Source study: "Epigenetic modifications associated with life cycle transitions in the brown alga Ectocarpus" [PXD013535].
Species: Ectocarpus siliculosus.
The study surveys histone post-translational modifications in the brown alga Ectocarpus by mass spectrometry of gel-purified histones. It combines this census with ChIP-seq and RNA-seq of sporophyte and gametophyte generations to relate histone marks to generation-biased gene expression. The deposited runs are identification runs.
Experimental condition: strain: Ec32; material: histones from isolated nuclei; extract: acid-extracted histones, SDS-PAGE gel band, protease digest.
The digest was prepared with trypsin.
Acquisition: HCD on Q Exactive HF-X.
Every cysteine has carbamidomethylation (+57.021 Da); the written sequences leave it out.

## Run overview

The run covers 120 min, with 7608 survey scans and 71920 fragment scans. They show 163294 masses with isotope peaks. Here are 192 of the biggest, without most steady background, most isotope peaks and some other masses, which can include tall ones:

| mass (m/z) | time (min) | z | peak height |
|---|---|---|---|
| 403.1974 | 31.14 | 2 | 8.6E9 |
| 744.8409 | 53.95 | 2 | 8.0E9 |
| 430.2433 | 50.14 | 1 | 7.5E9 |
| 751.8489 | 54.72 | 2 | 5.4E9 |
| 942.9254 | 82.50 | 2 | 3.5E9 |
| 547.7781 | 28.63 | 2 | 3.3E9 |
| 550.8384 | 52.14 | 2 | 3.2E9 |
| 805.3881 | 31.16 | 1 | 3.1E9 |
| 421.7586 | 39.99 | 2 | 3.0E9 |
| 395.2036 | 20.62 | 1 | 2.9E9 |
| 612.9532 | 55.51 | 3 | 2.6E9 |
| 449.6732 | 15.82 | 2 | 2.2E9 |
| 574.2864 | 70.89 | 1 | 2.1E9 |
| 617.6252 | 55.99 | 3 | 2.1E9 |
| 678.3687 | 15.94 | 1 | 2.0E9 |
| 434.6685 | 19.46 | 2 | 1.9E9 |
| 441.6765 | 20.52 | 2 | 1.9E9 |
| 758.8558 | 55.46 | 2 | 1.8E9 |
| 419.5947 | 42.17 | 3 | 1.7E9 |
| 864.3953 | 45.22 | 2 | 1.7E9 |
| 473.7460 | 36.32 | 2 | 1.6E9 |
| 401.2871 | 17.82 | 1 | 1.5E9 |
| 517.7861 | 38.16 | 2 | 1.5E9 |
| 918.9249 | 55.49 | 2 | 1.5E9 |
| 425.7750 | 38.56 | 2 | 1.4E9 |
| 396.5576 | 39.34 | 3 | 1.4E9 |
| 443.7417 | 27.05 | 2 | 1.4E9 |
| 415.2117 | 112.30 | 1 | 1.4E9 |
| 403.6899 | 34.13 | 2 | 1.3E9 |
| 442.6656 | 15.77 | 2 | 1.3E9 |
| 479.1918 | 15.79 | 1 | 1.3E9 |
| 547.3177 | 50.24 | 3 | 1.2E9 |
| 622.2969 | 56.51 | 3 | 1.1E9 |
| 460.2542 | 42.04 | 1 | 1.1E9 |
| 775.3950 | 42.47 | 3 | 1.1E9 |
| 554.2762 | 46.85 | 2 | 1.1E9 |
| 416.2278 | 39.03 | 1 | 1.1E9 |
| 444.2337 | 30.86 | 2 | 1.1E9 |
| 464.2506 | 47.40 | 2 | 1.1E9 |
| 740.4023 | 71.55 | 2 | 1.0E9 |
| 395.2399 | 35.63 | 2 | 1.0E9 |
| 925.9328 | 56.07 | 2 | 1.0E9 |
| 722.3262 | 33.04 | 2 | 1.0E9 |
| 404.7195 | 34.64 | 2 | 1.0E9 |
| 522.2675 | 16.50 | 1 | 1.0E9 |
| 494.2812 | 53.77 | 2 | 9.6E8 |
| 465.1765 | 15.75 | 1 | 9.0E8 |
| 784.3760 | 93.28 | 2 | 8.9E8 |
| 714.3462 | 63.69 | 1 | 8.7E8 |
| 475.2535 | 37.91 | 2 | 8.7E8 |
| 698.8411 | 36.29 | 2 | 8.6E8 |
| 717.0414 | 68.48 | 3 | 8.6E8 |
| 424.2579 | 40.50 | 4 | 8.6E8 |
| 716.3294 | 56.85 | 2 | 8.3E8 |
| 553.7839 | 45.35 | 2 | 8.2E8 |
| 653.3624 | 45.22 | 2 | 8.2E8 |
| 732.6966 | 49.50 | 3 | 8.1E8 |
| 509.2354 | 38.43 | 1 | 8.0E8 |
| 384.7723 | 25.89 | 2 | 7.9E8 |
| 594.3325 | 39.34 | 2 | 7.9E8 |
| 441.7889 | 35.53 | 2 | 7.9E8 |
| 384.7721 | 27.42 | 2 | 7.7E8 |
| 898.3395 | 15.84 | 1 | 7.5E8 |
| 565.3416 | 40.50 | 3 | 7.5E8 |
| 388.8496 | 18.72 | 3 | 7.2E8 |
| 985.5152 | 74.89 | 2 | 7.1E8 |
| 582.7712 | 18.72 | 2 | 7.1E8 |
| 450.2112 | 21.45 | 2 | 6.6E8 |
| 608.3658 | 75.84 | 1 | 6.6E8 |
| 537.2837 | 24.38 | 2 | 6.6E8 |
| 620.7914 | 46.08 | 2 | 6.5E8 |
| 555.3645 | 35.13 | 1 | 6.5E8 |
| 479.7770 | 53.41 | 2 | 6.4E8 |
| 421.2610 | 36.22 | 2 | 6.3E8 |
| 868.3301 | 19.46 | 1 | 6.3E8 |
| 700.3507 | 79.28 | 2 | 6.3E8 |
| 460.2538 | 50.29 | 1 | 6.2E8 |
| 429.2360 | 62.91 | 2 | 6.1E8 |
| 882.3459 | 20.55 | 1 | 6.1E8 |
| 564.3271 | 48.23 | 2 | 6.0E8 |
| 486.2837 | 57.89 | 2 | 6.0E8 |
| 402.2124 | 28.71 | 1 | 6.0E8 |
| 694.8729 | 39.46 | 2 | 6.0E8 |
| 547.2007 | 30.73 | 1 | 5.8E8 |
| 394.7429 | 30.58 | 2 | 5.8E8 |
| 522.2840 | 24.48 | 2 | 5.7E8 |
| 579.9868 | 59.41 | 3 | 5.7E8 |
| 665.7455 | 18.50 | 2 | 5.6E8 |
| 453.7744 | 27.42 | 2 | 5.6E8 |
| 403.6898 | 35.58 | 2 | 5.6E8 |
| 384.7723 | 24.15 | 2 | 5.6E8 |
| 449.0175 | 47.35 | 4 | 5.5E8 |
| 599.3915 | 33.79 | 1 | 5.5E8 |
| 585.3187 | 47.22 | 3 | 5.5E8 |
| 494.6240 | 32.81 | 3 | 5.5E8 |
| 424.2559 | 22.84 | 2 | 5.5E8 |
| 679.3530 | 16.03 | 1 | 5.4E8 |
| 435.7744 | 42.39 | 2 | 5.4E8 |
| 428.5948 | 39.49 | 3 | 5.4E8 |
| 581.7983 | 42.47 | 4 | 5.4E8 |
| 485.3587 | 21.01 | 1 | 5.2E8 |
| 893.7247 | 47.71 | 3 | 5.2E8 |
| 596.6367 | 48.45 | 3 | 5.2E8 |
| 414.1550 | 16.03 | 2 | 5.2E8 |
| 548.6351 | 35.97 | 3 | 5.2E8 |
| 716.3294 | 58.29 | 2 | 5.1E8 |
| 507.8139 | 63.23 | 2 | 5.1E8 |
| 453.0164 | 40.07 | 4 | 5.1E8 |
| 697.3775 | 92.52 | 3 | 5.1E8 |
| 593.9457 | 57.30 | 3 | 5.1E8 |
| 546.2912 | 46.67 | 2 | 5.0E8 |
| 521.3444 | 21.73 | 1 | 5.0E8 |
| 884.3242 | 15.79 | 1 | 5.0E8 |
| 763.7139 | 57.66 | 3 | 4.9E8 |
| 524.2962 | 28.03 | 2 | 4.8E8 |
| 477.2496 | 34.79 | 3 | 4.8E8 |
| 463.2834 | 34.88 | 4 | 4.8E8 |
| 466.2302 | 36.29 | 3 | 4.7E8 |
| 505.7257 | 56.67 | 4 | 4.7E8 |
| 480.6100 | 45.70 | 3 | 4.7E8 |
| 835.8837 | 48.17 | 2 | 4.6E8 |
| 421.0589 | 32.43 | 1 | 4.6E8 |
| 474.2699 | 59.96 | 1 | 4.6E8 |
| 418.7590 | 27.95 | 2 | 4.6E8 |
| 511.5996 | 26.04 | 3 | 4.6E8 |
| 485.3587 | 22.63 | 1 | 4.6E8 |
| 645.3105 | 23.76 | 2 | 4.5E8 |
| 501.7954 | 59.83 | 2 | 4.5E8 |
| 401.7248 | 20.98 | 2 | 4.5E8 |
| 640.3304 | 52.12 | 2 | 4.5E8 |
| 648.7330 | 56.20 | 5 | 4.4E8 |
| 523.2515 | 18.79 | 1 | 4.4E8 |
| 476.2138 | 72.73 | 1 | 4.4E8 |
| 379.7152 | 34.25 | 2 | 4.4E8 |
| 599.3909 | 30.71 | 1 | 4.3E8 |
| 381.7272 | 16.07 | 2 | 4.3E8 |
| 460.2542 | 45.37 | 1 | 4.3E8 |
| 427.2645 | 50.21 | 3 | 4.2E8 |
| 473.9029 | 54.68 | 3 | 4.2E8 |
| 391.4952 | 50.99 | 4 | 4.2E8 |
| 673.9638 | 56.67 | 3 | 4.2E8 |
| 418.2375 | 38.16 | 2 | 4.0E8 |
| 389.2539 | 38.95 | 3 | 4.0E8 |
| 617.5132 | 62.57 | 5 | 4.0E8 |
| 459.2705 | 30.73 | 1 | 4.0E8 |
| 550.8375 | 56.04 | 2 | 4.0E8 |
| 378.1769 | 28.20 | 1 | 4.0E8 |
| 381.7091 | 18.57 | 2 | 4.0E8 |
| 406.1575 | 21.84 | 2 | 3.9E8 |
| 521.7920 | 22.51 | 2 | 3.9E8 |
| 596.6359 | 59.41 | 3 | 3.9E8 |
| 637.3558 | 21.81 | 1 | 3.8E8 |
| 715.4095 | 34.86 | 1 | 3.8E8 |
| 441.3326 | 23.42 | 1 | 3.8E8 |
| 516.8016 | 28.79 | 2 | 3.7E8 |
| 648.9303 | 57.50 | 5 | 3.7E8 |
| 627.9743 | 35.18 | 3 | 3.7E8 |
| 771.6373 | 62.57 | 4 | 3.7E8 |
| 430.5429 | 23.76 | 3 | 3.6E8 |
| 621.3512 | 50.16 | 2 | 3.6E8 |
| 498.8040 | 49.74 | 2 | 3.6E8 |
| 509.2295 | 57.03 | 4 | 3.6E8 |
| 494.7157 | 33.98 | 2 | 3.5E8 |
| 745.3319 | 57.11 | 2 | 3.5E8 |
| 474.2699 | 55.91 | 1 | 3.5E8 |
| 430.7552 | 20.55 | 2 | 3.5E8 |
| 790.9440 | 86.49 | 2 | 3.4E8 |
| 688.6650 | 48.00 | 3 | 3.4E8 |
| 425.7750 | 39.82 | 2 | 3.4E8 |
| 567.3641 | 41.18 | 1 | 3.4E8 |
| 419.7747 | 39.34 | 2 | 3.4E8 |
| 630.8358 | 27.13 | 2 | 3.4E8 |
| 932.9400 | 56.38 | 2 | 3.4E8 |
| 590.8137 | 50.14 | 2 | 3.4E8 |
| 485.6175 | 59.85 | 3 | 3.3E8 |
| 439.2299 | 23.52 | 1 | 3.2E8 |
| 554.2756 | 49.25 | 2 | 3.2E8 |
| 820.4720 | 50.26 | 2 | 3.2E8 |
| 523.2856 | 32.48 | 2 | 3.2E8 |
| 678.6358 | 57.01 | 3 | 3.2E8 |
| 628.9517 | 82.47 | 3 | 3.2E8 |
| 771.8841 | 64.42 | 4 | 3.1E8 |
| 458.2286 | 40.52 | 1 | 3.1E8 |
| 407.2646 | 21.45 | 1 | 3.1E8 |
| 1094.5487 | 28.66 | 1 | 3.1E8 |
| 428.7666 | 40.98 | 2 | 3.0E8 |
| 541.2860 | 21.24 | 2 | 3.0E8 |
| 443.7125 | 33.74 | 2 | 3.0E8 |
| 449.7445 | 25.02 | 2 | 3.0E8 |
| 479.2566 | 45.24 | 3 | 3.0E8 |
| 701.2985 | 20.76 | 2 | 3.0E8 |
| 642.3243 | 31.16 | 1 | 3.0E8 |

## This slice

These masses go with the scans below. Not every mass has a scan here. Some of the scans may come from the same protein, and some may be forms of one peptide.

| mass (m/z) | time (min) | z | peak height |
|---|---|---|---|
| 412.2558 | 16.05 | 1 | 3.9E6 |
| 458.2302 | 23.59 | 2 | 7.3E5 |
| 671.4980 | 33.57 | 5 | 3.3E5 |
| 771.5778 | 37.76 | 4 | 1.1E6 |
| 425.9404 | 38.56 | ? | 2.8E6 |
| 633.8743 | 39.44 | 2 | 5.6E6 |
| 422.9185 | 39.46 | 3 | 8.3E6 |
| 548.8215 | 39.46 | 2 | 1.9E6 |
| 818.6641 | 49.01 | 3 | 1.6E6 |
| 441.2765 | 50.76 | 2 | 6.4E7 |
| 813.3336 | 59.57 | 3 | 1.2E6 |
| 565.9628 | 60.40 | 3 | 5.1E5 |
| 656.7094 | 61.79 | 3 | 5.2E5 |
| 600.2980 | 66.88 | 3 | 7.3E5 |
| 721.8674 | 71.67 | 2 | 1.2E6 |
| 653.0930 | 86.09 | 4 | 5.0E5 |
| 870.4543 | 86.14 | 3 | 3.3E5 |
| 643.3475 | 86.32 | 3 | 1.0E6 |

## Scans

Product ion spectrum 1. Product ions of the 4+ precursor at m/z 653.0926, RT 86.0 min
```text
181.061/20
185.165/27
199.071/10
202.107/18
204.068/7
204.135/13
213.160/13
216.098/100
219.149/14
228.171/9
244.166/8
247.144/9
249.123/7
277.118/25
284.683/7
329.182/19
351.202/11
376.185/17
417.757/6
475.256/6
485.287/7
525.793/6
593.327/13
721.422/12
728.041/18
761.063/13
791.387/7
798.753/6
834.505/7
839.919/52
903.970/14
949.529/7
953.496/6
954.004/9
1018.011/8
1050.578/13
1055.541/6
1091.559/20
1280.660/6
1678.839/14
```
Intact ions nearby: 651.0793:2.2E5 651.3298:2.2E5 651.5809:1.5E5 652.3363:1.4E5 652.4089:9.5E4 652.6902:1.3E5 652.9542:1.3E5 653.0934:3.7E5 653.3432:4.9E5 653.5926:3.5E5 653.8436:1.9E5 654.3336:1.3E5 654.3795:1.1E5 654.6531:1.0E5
Call: SQIVFEVKPWDTETDLKELFGK
Posterior probability: 0.99
Source protein: Translation elongation factor EF1B beta/delta subunit guanine nucleotide exchange domain-containing protein (Esi_0100_0099, D8LCD3)
Marked peaks:
| m/z | ion |
|---|---|
| 216.098 | b2 |
| 839.919 | y14++ |
| 185.165 | internal IV-CO |
| 277.118 | internal FE |
| 1091.559 | y18++ |
| 329.182 | b3 |
| 728.041 | y18+++ |
| 376.185 | internal VFE |
| 1678.839 | y14 |
| 219.149 | internal VF-CO |
| 903.970 | y15++ |
| 593.327 | y5 |
| 761.063 | y19+++ |
| 213.160 | internal IV |
| 1050.578 | y9 |
| 204.135 | y2 |
| 721.422 | y6 |
| 351.202 | y3 |
| 199.071 | b2-NH3 |
| 954.004 | y16++ isotope |
| 228.171 | internal VK |
| 247.144 | internal VF |
| 1018.011 | y17++ |
| 834.505 | y7 |
| 249.123 | internal FE-CO |
| 949.529 | y8 |
| 791.387 | y13++ |
| 953.496 | y16++ |
| 417.757 | y7++ |
| 475.256 | internal VFEV |
| 525.793 | y9++ |
| 798.753 | y20+++ |
| 1280.660 | y11 |

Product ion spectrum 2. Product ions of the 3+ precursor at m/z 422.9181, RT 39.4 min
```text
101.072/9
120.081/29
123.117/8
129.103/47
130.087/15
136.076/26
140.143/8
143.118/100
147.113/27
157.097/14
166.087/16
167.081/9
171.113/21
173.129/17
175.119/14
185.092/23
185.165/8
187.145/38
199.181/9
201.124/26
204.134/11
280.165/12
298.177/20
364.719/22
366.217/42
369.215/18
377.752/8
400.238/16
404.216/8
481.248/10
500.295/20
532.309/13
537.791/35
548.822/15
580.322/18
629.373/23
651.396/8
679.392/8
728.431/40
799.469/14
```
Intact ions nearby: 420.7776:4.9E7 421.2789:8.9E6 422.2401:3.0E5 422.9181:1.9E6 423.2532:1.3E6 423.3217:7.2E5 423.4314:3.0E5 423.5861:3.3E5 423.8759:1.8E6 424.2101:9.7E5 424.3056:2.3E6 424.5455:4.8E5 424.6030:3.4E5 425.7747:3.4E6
Call: GLPSLAPVKQEK
Posterior probability: 0.99
Source protein: Translation elongation factor EF1B beta/delta subunit guanine nucleotide exchange domain-containing protein (Esi_0100_0099, D8LCD3)
Marked peaks:
| m/z | ion |
|---|---|
| 143.118 | a2 |
| 129.103 | y1-H2O |
| 366.217 | y10+++ |
| 728.431 | y6 |
| 147.113 | y1 |
| 364.719 | y6++ |
| 171.113 | b2 |
| 298.177 | internal LPS |
| 500.295 | y9++ |
| 369.215 | internal PSLA |
| 400.238 | y7++ |
| 130.087 | y1-NH3 |
| 548.822 | y10++ |
| 799.469 | y7 |
| 532.309 | y4 |
| 280.165 | internal LPS-H2O |
| 101.072 | immonium Q |
| 404.216 | y3 |

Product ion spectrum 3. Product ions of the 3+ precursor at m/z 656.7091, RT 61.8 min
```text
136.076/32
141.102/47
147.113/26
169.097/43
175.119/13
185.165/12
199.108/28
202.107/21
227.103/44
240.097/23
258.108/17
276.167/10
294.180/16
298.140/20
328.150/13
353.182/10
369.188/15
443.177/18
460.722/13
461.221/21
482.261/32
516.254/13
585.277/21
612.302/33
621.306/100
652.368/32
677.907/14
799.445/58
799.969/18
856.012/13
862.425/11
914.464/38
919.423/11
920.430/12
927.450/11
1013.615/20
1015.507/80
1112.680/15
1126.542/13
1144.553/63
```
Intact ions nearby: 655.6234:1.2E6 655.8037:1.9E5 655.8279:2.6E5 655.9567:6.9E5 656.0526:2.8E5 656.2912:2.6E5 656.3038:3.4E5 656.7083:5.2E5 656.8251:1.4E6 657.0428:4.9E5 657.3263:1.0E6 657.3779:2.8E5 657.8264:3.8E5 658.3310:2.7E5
Call: EQLGSVEIVGGSTRVPLVK
Posterior probability: 0.90
Source protein: Heat shock protein 70 (Hsp, D8LNI3)
Marked peaks:
| m/z | ion |
|---|---|
| 147.113 | y1 |
| 240.097 | b2-H2O |
| 1013.615 | y10 |
| 258.108 | b2 |
| 1112.680 | y11 |
| 677.907 | y13++ |
| 856.012 | y17++ |
| 353.182 | b3-H2O |
Probably co-isolated: APETDFGISTFK (2+), giving b2 169.097, y2 294.180, b3 298.140, y4 482.261, y6 652.368, y8 914.464, y9 1015.507, y10 1144.553

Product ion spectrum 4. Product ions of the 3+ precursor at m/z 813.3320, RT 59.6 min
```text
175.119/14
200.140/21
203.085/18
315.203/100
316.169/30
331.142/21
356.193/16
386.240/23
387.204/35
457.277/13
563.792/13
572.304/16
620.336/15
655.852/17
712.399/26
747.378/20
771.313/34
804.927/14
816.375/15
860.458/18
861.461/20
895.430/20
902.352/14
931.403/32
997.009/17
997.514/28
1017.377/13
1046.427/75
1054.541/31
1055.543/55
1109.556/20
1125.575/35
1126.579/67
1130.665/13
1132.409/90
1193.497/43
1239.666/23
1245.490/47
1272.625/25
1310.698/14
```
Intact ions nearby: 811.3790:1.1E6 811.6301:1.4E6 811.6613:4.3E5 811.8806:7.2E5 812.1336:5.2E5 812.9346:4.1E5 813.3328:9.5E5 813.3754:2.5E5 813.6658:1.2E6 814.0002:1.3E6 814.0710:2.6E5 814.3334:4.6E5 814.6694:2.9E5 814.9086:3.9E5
Call: KPEADDDMDDLFDDDEDAAPAK
Posterior probability: 0.99
Source protein: Translation elongation factor EF1B beta/delta subunit guanine nucleotide exchange domain-containing protein (Esi_0100_0099, D8LCD3)
Marked peaks:
| m/z | ion |
|---|---|
| 315.203 | y3 |
| 1132.409 | b10 |
| 1046.427 | y10 |
| 1245.490 | b11 |
| 1193.497 | y11 |
| 771.313 | b7 |
| 931.403 | y9 |
| 386.240 | y4 |
| 200.140 | y2-H2O |
| 572.304 | y6 |
| 816.375 | y8 |
| 902.352 | b8 |
| 457.277 | y5 |
| 1017.377 | b9 |

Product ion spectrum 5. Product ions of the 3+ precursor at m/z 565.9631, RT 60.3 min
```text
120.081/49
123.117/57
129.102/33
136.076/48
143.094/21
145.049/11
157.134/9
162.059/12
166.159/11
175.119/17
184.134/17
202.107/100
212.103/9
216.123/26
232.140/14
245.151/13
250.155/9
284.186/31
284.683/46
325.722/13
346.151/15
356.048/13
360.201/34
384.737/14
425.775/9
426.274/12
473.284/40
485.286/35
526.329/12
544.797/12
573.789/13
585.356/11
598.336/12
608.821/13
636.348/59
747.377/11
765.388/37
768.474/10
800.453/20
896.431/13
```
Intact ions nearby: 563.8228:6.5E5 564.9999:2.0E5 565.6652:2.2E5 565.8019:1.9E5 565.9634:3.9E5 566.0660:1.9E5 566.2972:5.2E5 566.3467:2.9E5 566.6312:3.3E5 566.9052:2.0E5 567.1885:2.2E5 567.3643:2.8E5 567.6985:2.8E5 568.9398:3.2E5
Call: LADKVTTAMEYLQGR
Posterior probability: 0.99
Source protein: Periplasmic protease (Esi_0050_0003, D7G353)
Marked peaks:
| m/z | ion |
|---|---|
| 636.348 | y5 |
| 136.076 | immonium Y |
| 473.284 | y4 |
| 765.388 | y6 |
| 360.201 | y3 |
| 800.453 | b8 |
| 175.119 | y1 |
| 232.140 | y2 |
| 896.431 | y7 |
| 747.377 | y6-H2O |
| 157.134 | a2 |

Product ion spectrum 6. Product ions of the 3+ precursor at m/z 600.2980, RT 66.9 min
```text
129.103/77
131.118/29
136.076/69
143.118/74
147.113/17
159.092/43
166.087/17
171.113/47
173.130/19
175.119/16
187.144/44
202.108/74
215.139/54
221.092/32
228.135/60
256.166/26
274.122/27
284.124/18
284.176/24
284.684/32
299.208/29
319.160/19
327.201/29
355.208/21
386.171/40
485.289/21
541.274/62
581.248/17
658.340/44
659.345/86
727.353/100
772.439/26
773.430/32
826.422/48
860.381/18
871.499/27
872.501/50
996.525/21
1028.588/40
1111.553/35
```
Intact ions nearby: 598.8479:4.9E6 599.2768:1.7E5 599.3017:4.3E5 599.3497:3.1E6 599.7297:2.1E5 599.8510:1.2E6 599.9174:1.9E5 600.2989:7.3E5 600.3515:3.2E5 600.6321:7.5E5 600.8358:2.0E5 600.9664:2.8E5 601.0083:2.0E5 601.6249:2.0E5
Call: ICATEIDGLVWGEAHK
Posterior probability: 0.99
Source protein: Translation elongation factor EF1B beta/delta subunit guanine nucleotide exchange domain-containing protein (Esi_0100_0099, D8LCD3)
Marked peaks:
| m/z | ion |
|---|---|
| 727.353 | y6 |
| 129.103 | y1-H2O |
| 541.274 | y5 |
| 826.422 | y7 |
| 159.092 | immonium W |
| 1111.553 | y10 |
| 274.122 | b2 |
| 996.525 | y9 |
| 355.208 | y3 |
| 860.381 | b8 |
| 147.113 | y1 |

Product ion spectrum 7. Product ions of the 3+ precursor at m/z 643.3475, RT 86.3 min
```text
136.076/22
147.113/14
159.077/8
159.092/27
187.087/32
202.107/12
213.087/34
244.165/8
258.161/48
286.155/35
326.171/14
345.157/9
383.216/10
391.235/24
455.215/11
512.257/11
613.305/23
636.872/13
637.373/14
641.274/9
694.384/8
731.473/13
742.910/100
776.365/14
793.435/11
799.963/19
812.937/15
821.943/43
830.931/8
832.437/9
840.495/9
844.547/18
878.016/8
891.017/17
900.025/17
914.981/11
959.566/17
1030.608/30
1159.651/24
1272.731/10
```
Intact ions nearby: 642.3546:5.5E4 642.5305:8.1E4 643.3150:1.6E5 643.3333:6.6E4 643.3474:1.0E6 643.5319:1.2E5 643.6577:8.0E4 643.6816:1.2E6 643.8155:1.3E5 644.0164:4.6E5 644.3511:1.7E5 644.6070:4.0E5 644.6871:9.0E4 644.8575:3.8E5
Call: VWGTPDLEADLARLPFK
Posterior probability: 0.99
Source protein: Heat shock protein 70 (Hsp, D8LNI3)
Marked peaks:
| m/z | ion |
|---|---|
| 742.910 | y13++ |
| 258.161 | a2 |
| 821.943 | y15++ |
| 286.155 | b2 |
| 213.087 | internal PD |
| 1030.608 | y9 |
| 159.092 | immonium W |
| 391.235 | y3 |
| 1159.651 | y10 |
| 844.547 | y7 |
| 959.566 | y8 |
| 812.937 | y15-H2O++ |
| 637.373 | y11++ isotope |
| 326.171 | internal PDL |
| 147.113 | y1 |
| 636.872 | y11++ |
| 914.981 | y16++ |
| 793.435 | y14++ |
| 455.215 | internal PDLE |
| 1272.731 | y11 |
| 345.157 | internal WGT |
| 694.384 | y12++ |
| 159.077 | internal GT |

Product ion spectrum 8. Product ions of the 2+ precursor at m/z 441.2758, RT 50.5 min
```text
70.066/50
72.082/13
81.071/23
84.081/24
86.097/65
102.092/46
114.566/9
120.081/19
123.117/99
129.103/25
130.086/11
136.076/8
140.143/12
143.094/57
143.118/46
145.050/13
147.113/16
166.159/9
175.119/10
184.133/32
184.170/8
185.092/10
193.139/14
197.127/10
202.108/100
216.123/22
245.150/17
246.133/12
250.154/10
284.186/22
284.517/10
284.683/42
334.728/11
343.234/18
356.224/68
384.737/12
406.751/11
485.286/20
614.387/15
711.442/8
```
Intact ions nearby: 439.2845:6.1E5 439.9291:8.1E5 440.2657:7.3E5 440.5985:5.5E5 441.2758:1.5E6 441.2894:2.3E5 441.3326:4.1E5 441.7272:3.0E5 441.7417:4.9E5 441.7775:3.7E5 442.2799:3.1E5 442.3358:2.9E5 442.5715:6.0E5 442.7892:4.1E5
Against scan 2, the neutral mass is about 385.20 Da lighter. Recurring here: that scan's y1. Shifted by that mass, divided by the ion's charge: scan 2's y6 to 343.234 (y3 here), y10++ to 356.224 (y7++ here).
Call: GLPSLAPVK
Posterior probability: 0.75
Source protein: Translation elongation factor EF1B beta/delta subunit guanine nucleotide exchange domain-containing protein (Esi_0100_0099, D8LCD3), if the peptide is right
Marked peaks:
| m/z | ion |
|---|---|
| 356.224 | y7++ |
| 86.097 | immonium L/I |
| 70.066 | immonium P |
| 143.118 | a2 |
| 129.103 | y1-H2O |
| 84.081 | immonium K-NH3 |
| 343.234 | y3 |
| 147.113 | y1 |
| 614.387 | y6 |
| 72.082 | immonium V |
| 130.086 | y1-NH3 |
| 250.154 | b3-H2O |
| 711.442 | y7 |

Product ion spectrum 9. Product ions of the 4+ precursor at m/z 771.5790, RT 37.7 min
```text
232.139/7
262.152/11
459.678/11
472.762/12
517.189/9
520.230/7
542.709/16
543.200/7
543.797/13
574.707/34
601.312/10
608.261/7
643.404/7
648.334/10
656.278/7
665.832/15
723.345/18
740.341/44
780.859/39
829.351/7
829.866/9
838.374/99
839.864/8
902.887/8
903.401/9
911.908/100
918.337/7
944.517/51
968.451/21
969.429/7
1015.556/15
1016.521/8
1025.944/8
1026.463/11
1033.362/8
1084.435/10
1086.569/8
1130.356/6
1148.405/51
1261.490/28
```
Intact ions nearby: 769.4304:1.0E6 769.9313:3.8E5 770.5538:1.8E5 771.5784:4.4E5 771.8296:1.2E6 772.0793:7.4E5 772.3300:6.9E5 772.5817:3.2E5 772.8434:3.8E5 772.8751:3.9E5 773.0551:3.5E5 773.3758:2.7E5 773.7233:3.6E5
Call: KPEADDDM[Oxidation]DDLFDDDEDAAPAKKEESR
Posterior probability: 0.99
Source protein: Translation elongation factor EF1B beta/delta subunit guanine nucleotide exchange domain-containing protein (Esi_0100_0099, D8LCD3)
Marked peaks:
| m/z | ion |
|---|---|
| 911.908 | y16++ |
| 838.374 | y15++ |
| 1148.405 | b10 |
| 944.517 | y8 |
| 780.859 | y14++ |
| 574.707 | b10++ |
| 1261.490 | b11 |
| 968.451 | y17++ |
| 723.345 | y13++ |
| 665.832 | y12++ |
| 1015.556 | y9 |
| 543.797 | y10++ |
| 472.762 | y8++ |
| 262.152 | y2 |
| 459.678 | b8++ |
| 601.312 | y11++ |
| 648.334 | y5 |
| 517.189 | b9++ |
| 829.866 | y15-NH3++ |
| 903.401 | y16-NH3++ |
| 520.230 | y4 |

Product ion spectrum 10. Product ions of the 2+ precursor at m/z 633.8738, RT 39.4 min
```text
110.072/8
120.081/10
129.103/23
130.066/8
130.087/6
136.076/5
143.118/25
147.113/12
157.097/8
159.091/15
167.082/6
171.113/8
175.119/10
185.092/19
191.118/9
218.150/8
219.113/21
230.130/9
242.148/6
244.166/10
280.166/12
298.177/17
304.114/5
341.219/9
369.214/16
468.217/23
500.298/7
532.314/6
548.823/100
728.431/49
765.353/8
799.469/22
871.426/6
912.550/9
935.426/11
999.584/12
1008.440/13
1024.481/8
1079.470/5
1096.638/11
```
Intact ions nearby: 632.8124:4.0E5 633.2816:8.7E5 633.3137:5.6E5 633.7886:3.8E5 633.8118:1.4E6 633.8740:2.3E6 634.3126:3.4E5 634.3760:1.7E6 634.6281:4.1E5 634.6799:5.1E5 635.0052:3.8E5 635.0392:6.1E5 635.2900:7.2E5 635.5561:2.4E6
Same neutral mass as scan 2, at another charge and at about the same time. The peaks in common include scan 2's b2, y1, y4, y6, y7, y9++ and y10++.
Call: GLPSLAPVKQEK
Posterior probability: 0.99
Source protein: Translation elongation factor EF1B beta/delta subunit guanine nucleotide exchange domain-containing protein (Esi_0100_0099, D8LCD3)
Marked peaks:
| m/z | ion |
|---|---|
| 548.823 | y10++ |
| 728.431 | y6 |
| 143.118 | a2 |
| 129.103 | y1-H2O |
| 799.469 | y7 |
| 185.092 | internal PS |
| 298.177 | internal LPS |
| 369.214 | internal PSLA |
| 280.166 | internal LPS-H2O |
| 999.584 | y9 |
| 147.113 | y1 |
| 1096.638 | y10 |
| 912.550 | y8 |
| 171.113 | b2 |
| 157.097 | internal PS-CO |
| 500.298 | y9++ |
| 130.087 | y1-NH3 |
| 167.082 | internal PS-H2O |
| 532.314 | y4 |

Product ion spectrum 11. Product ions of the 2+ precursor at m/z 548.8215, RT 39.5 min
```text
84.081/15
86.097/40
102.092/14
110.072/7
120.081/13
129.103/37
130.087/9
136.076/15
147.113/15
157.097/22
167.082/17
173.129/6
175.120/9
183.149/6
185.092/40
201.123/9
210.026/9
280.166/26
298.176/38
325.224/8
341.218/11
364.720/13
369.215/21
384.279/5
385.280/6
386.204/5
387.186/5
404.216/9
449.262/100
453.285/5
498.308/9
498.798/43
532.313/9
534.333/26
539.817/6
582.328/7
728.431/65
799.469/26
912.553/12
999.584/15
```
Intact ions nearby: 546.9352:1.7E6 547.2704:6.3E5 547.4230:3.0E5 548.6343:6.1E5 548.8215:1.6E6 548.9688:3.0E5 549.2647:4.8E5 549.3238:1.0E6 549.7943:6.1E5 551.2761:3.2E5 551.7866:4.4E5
Relative to scan 2, the neutral mass is about 170.10 Da lighter. The two peak together, so the shorter may have broken off the longer in the ion source. Shared peaks include scan 2's y1, y3, y4, y6, y6++ and y7.
Call: PSLAPVKQEK
Posterior probability: 0.99
Source protein: Translation elongation factor EF1B beta/delta subunit guanine nucleotide exchange domain-containing protein (Esi_0100_0099, D8LCD3)
Marked peaks:
| m/z | ion |
|---|---|
| 728.431 | y6 |
| 185.092 | b2 |
| 86.097 | immonium L/I |
| 298.176 | b3 |
| 129.103 | y1-H2O |
| 280.166 | b3-H2O |
| 799.469 | y7 |
| 157.097 | a2 |
| 369.215 | b4 |
| 167.082 | b2-H2O |
| 147.113 | y1 |
| 999.584 | y9 |
| 84.081 | immonium K-NH3 |
| 364.720 | y6++ |
| 912.553 | y8 |
| 341.218 | a4 |
| 532.313 | y4 |
| 130.087 | y1-NH3 |
| 201.123 | internal SL |
| 404.216 | y3 |
| 325.224 | internal PVK |
| 582.328 | internal PVKQE |
| 173.129 | internal SL-CO |
| 539.817 | precursor-H2O++ |
| 386.204 | y3-H2O |
| 453.285 | internal PVKQ |
| 387.186 | y3-NH3 |

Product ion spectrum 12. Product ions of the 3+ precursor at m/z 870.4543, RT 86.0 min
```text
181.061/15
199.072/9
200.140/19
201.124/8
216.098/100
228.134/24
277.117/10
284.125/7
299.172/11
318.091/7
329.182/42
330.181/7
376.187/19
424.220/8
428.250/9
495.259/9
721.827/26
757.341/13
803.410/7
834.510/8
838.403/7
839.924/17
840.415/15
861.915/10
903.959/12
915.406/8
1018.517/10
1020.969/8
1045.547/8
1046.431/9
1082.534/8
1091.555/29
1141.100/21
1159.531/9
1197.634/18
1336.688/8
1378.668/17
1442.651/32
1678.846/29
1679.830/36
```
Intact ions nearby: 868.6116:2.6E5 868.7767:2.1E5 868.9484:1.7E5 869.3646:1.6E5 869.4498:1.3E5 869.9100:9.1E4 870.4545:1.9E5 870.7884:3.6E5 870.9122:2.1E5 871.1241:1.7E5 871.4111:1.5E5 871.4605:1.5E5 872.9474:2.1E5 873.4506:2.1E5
Same neutral mass as scan 1, in a different charge state and at about the same time. The peaks in common include that scan's b2, b3, y7, y14, y14++, y15++ and y18++.
Call: SQIVFEVKPWDTETDLKELFGK
Posterior probability: 0.90
Source protein: Translation elongation factor EF1B beta/delta subunit guanine nucleotide exchange domain-containing protein (Esi_0100_0099, D8LCD3)
Marked peaks:
| m/z | ion |
|---|---|
| 216.098 | b2 |
| 329.182 | b3 |
| 1091.555 | y18++ |
| 1678.846 | y14 |
| 1141.100 | y19++ |
| 376.187 | internal VFE |
| 1197.634 | y20++ |
| 839.924 | y14++ |
| 1378.668 | y12-NH3 |
| 903.959 | y15++ |
| 277.117 | internal FE |
| 428.250 | b4 |
| 199.072 | b2-NH3 |
| 834.510 | y7 |

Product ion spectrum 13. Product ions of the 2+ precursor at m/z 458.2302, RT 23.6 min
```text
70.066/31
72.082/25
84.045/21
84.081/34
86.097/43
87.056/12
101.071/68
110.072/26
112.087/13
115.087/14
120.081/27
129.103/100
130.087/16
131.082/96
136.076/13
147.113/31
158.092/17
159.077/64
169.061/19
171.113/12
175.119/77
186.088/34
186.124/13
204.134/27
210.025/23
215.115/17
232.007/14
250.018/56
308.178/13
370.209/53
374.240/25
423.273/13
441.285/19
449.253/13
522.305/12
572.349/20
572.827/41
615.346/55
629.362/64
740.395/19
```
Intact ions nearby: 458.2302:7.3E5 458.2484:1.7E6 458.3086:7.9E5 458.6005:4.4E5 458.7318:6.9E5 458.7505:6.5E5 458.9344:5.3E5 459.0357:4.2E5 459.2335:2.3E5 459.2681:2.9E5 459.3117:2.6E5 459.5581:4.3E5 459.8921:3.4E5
Call: TANQEPAGK
Posterior probability: 0.40
Source protein: Uncharacterized protein (Esi_0036_0026, D8LLA1), if the peptide is right
Marked peaks:
| m/z | ion |
|---|---|
| 129.103 | y1-H2O |
| 101.071 | immonium Q |
| 84.081 | immonium K-NH3 |
| 147.113 | y1 |
| 70.066 | immonium P |
| 204.134 | y2 |
| 84.045 | immonium E-H2O |
| 130.087 | y1-NH3 |
| 186.124 | y2-H2O |
| 87.056 | immonium N |

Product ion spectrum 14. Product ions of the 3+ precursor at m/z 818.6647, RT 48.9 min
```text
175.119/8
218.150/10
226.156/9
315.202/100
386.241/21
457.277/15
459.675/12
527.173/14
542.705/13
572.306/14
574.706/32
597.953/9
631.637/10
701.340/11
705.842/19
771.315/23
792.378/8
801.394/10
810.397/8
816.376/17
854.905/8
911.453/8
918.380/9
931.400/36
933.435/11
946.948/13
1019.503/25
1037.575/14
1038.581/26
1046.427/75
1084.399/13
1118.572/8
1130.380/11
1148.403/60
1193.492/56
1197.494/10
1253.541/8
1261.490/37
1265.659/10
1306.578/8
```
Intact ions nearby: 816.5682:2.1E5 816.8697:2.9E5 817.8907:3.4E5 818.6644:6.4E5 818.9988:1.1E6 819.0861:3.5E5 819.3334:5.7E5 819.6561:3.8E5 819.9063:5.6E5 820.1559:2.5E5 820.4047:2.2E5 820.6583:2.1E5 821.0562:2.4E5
Relative to scan 4, this peptide measures about 16.00 Da heavier. Recurring here: that scan's y3, y4, y5, y6, y8, y9, y10 and y11. Shifted by that mass: scan 4's b10 to 1148.403, b11 to 1261.490.
Call: KPEADDDM[Oxidation]DDLFDDDEDAAPAK
Posterior probability: 0.99
Source protein: Translation elongation factor EF1B beta/delta subunit guanine nucleotide exchange domain-containing protein (Esi_0100_0099, D8LCD3)
Marked peaks:
| m/z | ion |
|---|---|
| 315.202 | y3 |
| 1046.427 | y10 |
| 1148.403 | b10 |
| 1193.492 | y11 |
| 1261.490 | b11 |
| 931.400 | y9 |
| 574.706 | b10++ |
| 771.315 | b7 |
| 386.241 | y4 |
| 816.376 | y8 |
| 457.277 | y5 |
| 572.306 | y6 |
| 459.675 | b8++ |
| 701.340 | y7 |
| 1197.494 | b11-CH4SO |
| 218.150 | y2 |
| 226.156 | b2 |
| 1306.578 | y12 |

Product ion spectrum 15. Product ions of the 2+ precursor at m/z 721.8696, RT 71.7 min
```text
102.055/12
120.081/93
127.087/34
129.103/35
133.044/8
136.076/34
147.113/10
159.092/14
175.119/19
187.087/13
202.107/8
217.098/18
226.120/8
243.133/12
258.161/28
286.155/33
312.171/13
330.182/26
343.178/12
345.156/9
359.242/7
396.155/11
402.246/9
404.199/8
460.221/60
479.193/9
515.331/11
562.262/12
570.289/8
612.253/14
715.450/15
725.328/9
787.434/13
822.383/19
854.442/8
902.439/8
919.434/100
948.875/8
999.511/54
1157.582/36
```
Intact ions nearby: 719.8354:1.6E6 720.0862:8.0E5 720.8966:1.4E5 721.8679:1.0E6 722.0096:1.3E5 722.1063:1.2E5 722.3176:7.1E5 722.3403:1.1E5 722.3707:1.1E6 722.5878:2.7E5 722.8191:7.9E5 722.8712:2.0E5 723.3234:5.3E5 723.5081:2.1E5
Relative to scan 7, the neutral mass is about 485.30 Da lighter. The peaks in common include scan 7's b2. Moved by the same mass: that scan's y7 to 359.242 (y3 here), y11 to 787.434 (y7 here).
Call: VWGTPDLEADLAR
Posterior probability: 0.99
Source protein: Heat shock protein 70 (Hsp, D8LNI3)
Marked peaks:
| m/z | ion |
|---|---|
| 999.511 | y9 |
| 1157.582 | y11 |
| 286.155 | b2 |
| 258.161 | a2 |
| 175.119 | y1 |
| 159.092 | immonium W |
| 787.434 | y7 |
| 343.178 | b3 |
| 102.055 | immonium E |
| 345.156 | internal WGT |
| 570.289 | y11-H2O++ |
| 359.242 | y3 |

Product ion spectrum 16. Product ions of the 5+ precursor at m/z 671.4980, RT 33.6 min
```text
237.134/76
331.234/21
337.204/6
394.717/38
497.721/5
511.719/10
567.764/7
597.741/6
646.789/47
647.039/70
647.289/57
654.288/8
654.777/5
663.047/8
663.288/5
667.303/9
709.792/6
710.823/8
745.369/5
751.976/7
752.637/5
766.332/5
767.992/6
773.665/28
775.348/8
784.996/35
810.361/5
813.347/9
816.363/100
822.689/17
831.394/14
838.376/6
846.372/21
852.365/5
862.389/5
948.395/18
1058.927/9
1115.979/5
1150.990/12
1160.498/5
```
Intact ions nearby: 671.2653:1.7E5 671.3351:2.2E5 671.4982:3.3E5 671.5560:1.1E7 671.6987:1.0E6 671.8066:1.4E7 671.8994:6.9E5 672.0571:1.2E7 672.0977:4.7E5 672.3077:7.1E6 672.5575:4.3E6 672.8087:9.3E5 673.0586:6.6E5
Call: AAKKPEADDDM[Oxidation]DDLFDDDEDAAPAKKEESR
Posterior probability: 0.60
Source protein: Translation elongation factor EF1B beta/delta subunit guanine nucleotide exchange domain-containing protein (Esi_0100_0099, D8LCD3), if the peptide is right
Marked peaks:
| m/z | ion |
|---|---|
| 838.376 | y15++ |
| 709.792 | b13++ |
| 766.332 | b14++ |

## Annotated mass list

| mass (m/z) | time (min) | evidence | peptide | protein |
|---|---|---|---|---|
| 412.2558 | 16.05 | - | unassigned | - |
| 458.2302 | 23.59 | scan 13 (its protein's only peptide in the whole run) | TANQEPAGK (only a guess) | Uncharacterized protein (D8LLA1), if the peptide is right (rests on one peptide) |
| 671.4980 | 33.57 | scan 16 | AAKKPEADDDM[Oxidation]DDLFDDDEDAAPAKKEESR (uncertain) | Translation elongation factor EF1B beta/delta subunit guanine nucleotide exchange domain-containing protein (D8LCD3), if the peptide is right |
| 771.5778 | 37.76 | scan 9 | KPEADDDM[Oxidation]DDLFDDDEDAAPAKKEESR | Translation elongation factor EF1B beta/delta subunit guanine nucleotide exchange domain-containing protein (D8LCD3) |
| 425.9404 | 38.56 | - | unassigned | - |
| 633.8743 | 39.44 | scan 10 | GLPSLAPVKQEK | Translation elongation factor EF1B beta/delta subunit guanine nucleotide exchange domain-containing protein (D8LCD3) |
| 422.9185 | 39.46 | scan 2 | GLPSLAPVKQEK | Translation elongation factor EF1B beta/delta subunit guanine nucleotide exchange domain-containing protein (D8LCD3) |
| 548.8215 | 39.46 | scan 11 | PSLAPVKQEK | Translation elongation factor EF1B beta/delta subunit guanine nucleotide exchange domain-containing protein (D8LCD3) |
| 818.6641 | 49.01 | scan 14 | KPEADDDM[Oxidation]DDLFDDDEDAAPAK | Translation elongation factor EF1B beta/delta subunit guanine nucleotide exchange domain-containing protein (D8LCD3) |
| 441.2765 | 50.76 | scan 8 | GLPSLAPVK (uncertain) | Translation elongation factor EF1B beta/delta subunit guanine nucleotide exchange domain-containing protein (D8LCD3), if the peptide is right |
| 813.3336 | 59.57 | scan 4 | KPEADDDMDDLFDDDEDAAPAK | Translation elongation factor EF1B beta/delta subunit guanine nucleotide exchange domain-containing protein (D8LCD3) |
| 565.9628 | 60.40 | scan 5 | LADKVTTAMEYLQGR | Periplasmic protease (D7G353) |
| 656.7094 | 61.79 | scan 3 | EQLGSVEIVGGSTRVPLVK | Hsp |
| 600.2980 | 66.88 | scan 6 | ICATEIDGLVWGEAHK | Translation elongation factor EF1B beta/delta subunit guanine nucleotide exchange domain-containing protein (D8LCD3) |
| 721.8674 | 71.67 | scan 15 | VWGTPDLEADLAR | Hsp |
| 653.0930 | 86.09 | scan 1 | SQIVFEVKPWDTETDLKELFGK | Translation elongation factor EF1B beta/delta subunit guanine nucleotide exchange domain-containing protein (D8LCD3) |
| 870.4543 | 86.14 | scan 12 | SQIVFEVKPWDTETDLKELFGK | Translation elongation factor EF1B beta/delta subunit guanine nucleotide exchange domain-containing protein (D8LCD3) |
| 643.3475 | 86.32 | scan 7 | VWGTPDLEADLARLPFK | Hsp |

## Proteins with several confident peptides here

- Scans 1, 2, 4, 6, 9, 10, 11, 12 and 14: 6 peptides of Translation elongation factor EF1B beta/delta subunit guanine nucleotide exchange domain-containing protein (Esi_0100_0099, D8LCD3). These scans cover residues 34-45, 50-76 and 96-133 of its 182 residues. Scans 8 and 16 may belong here too.
- Scans 3, 7 and 15: 3 peptides of Heat shock protein 70 (Hsp, D8LNI3). These scans cover residues 74-90 and 337-355 of its 914 residues.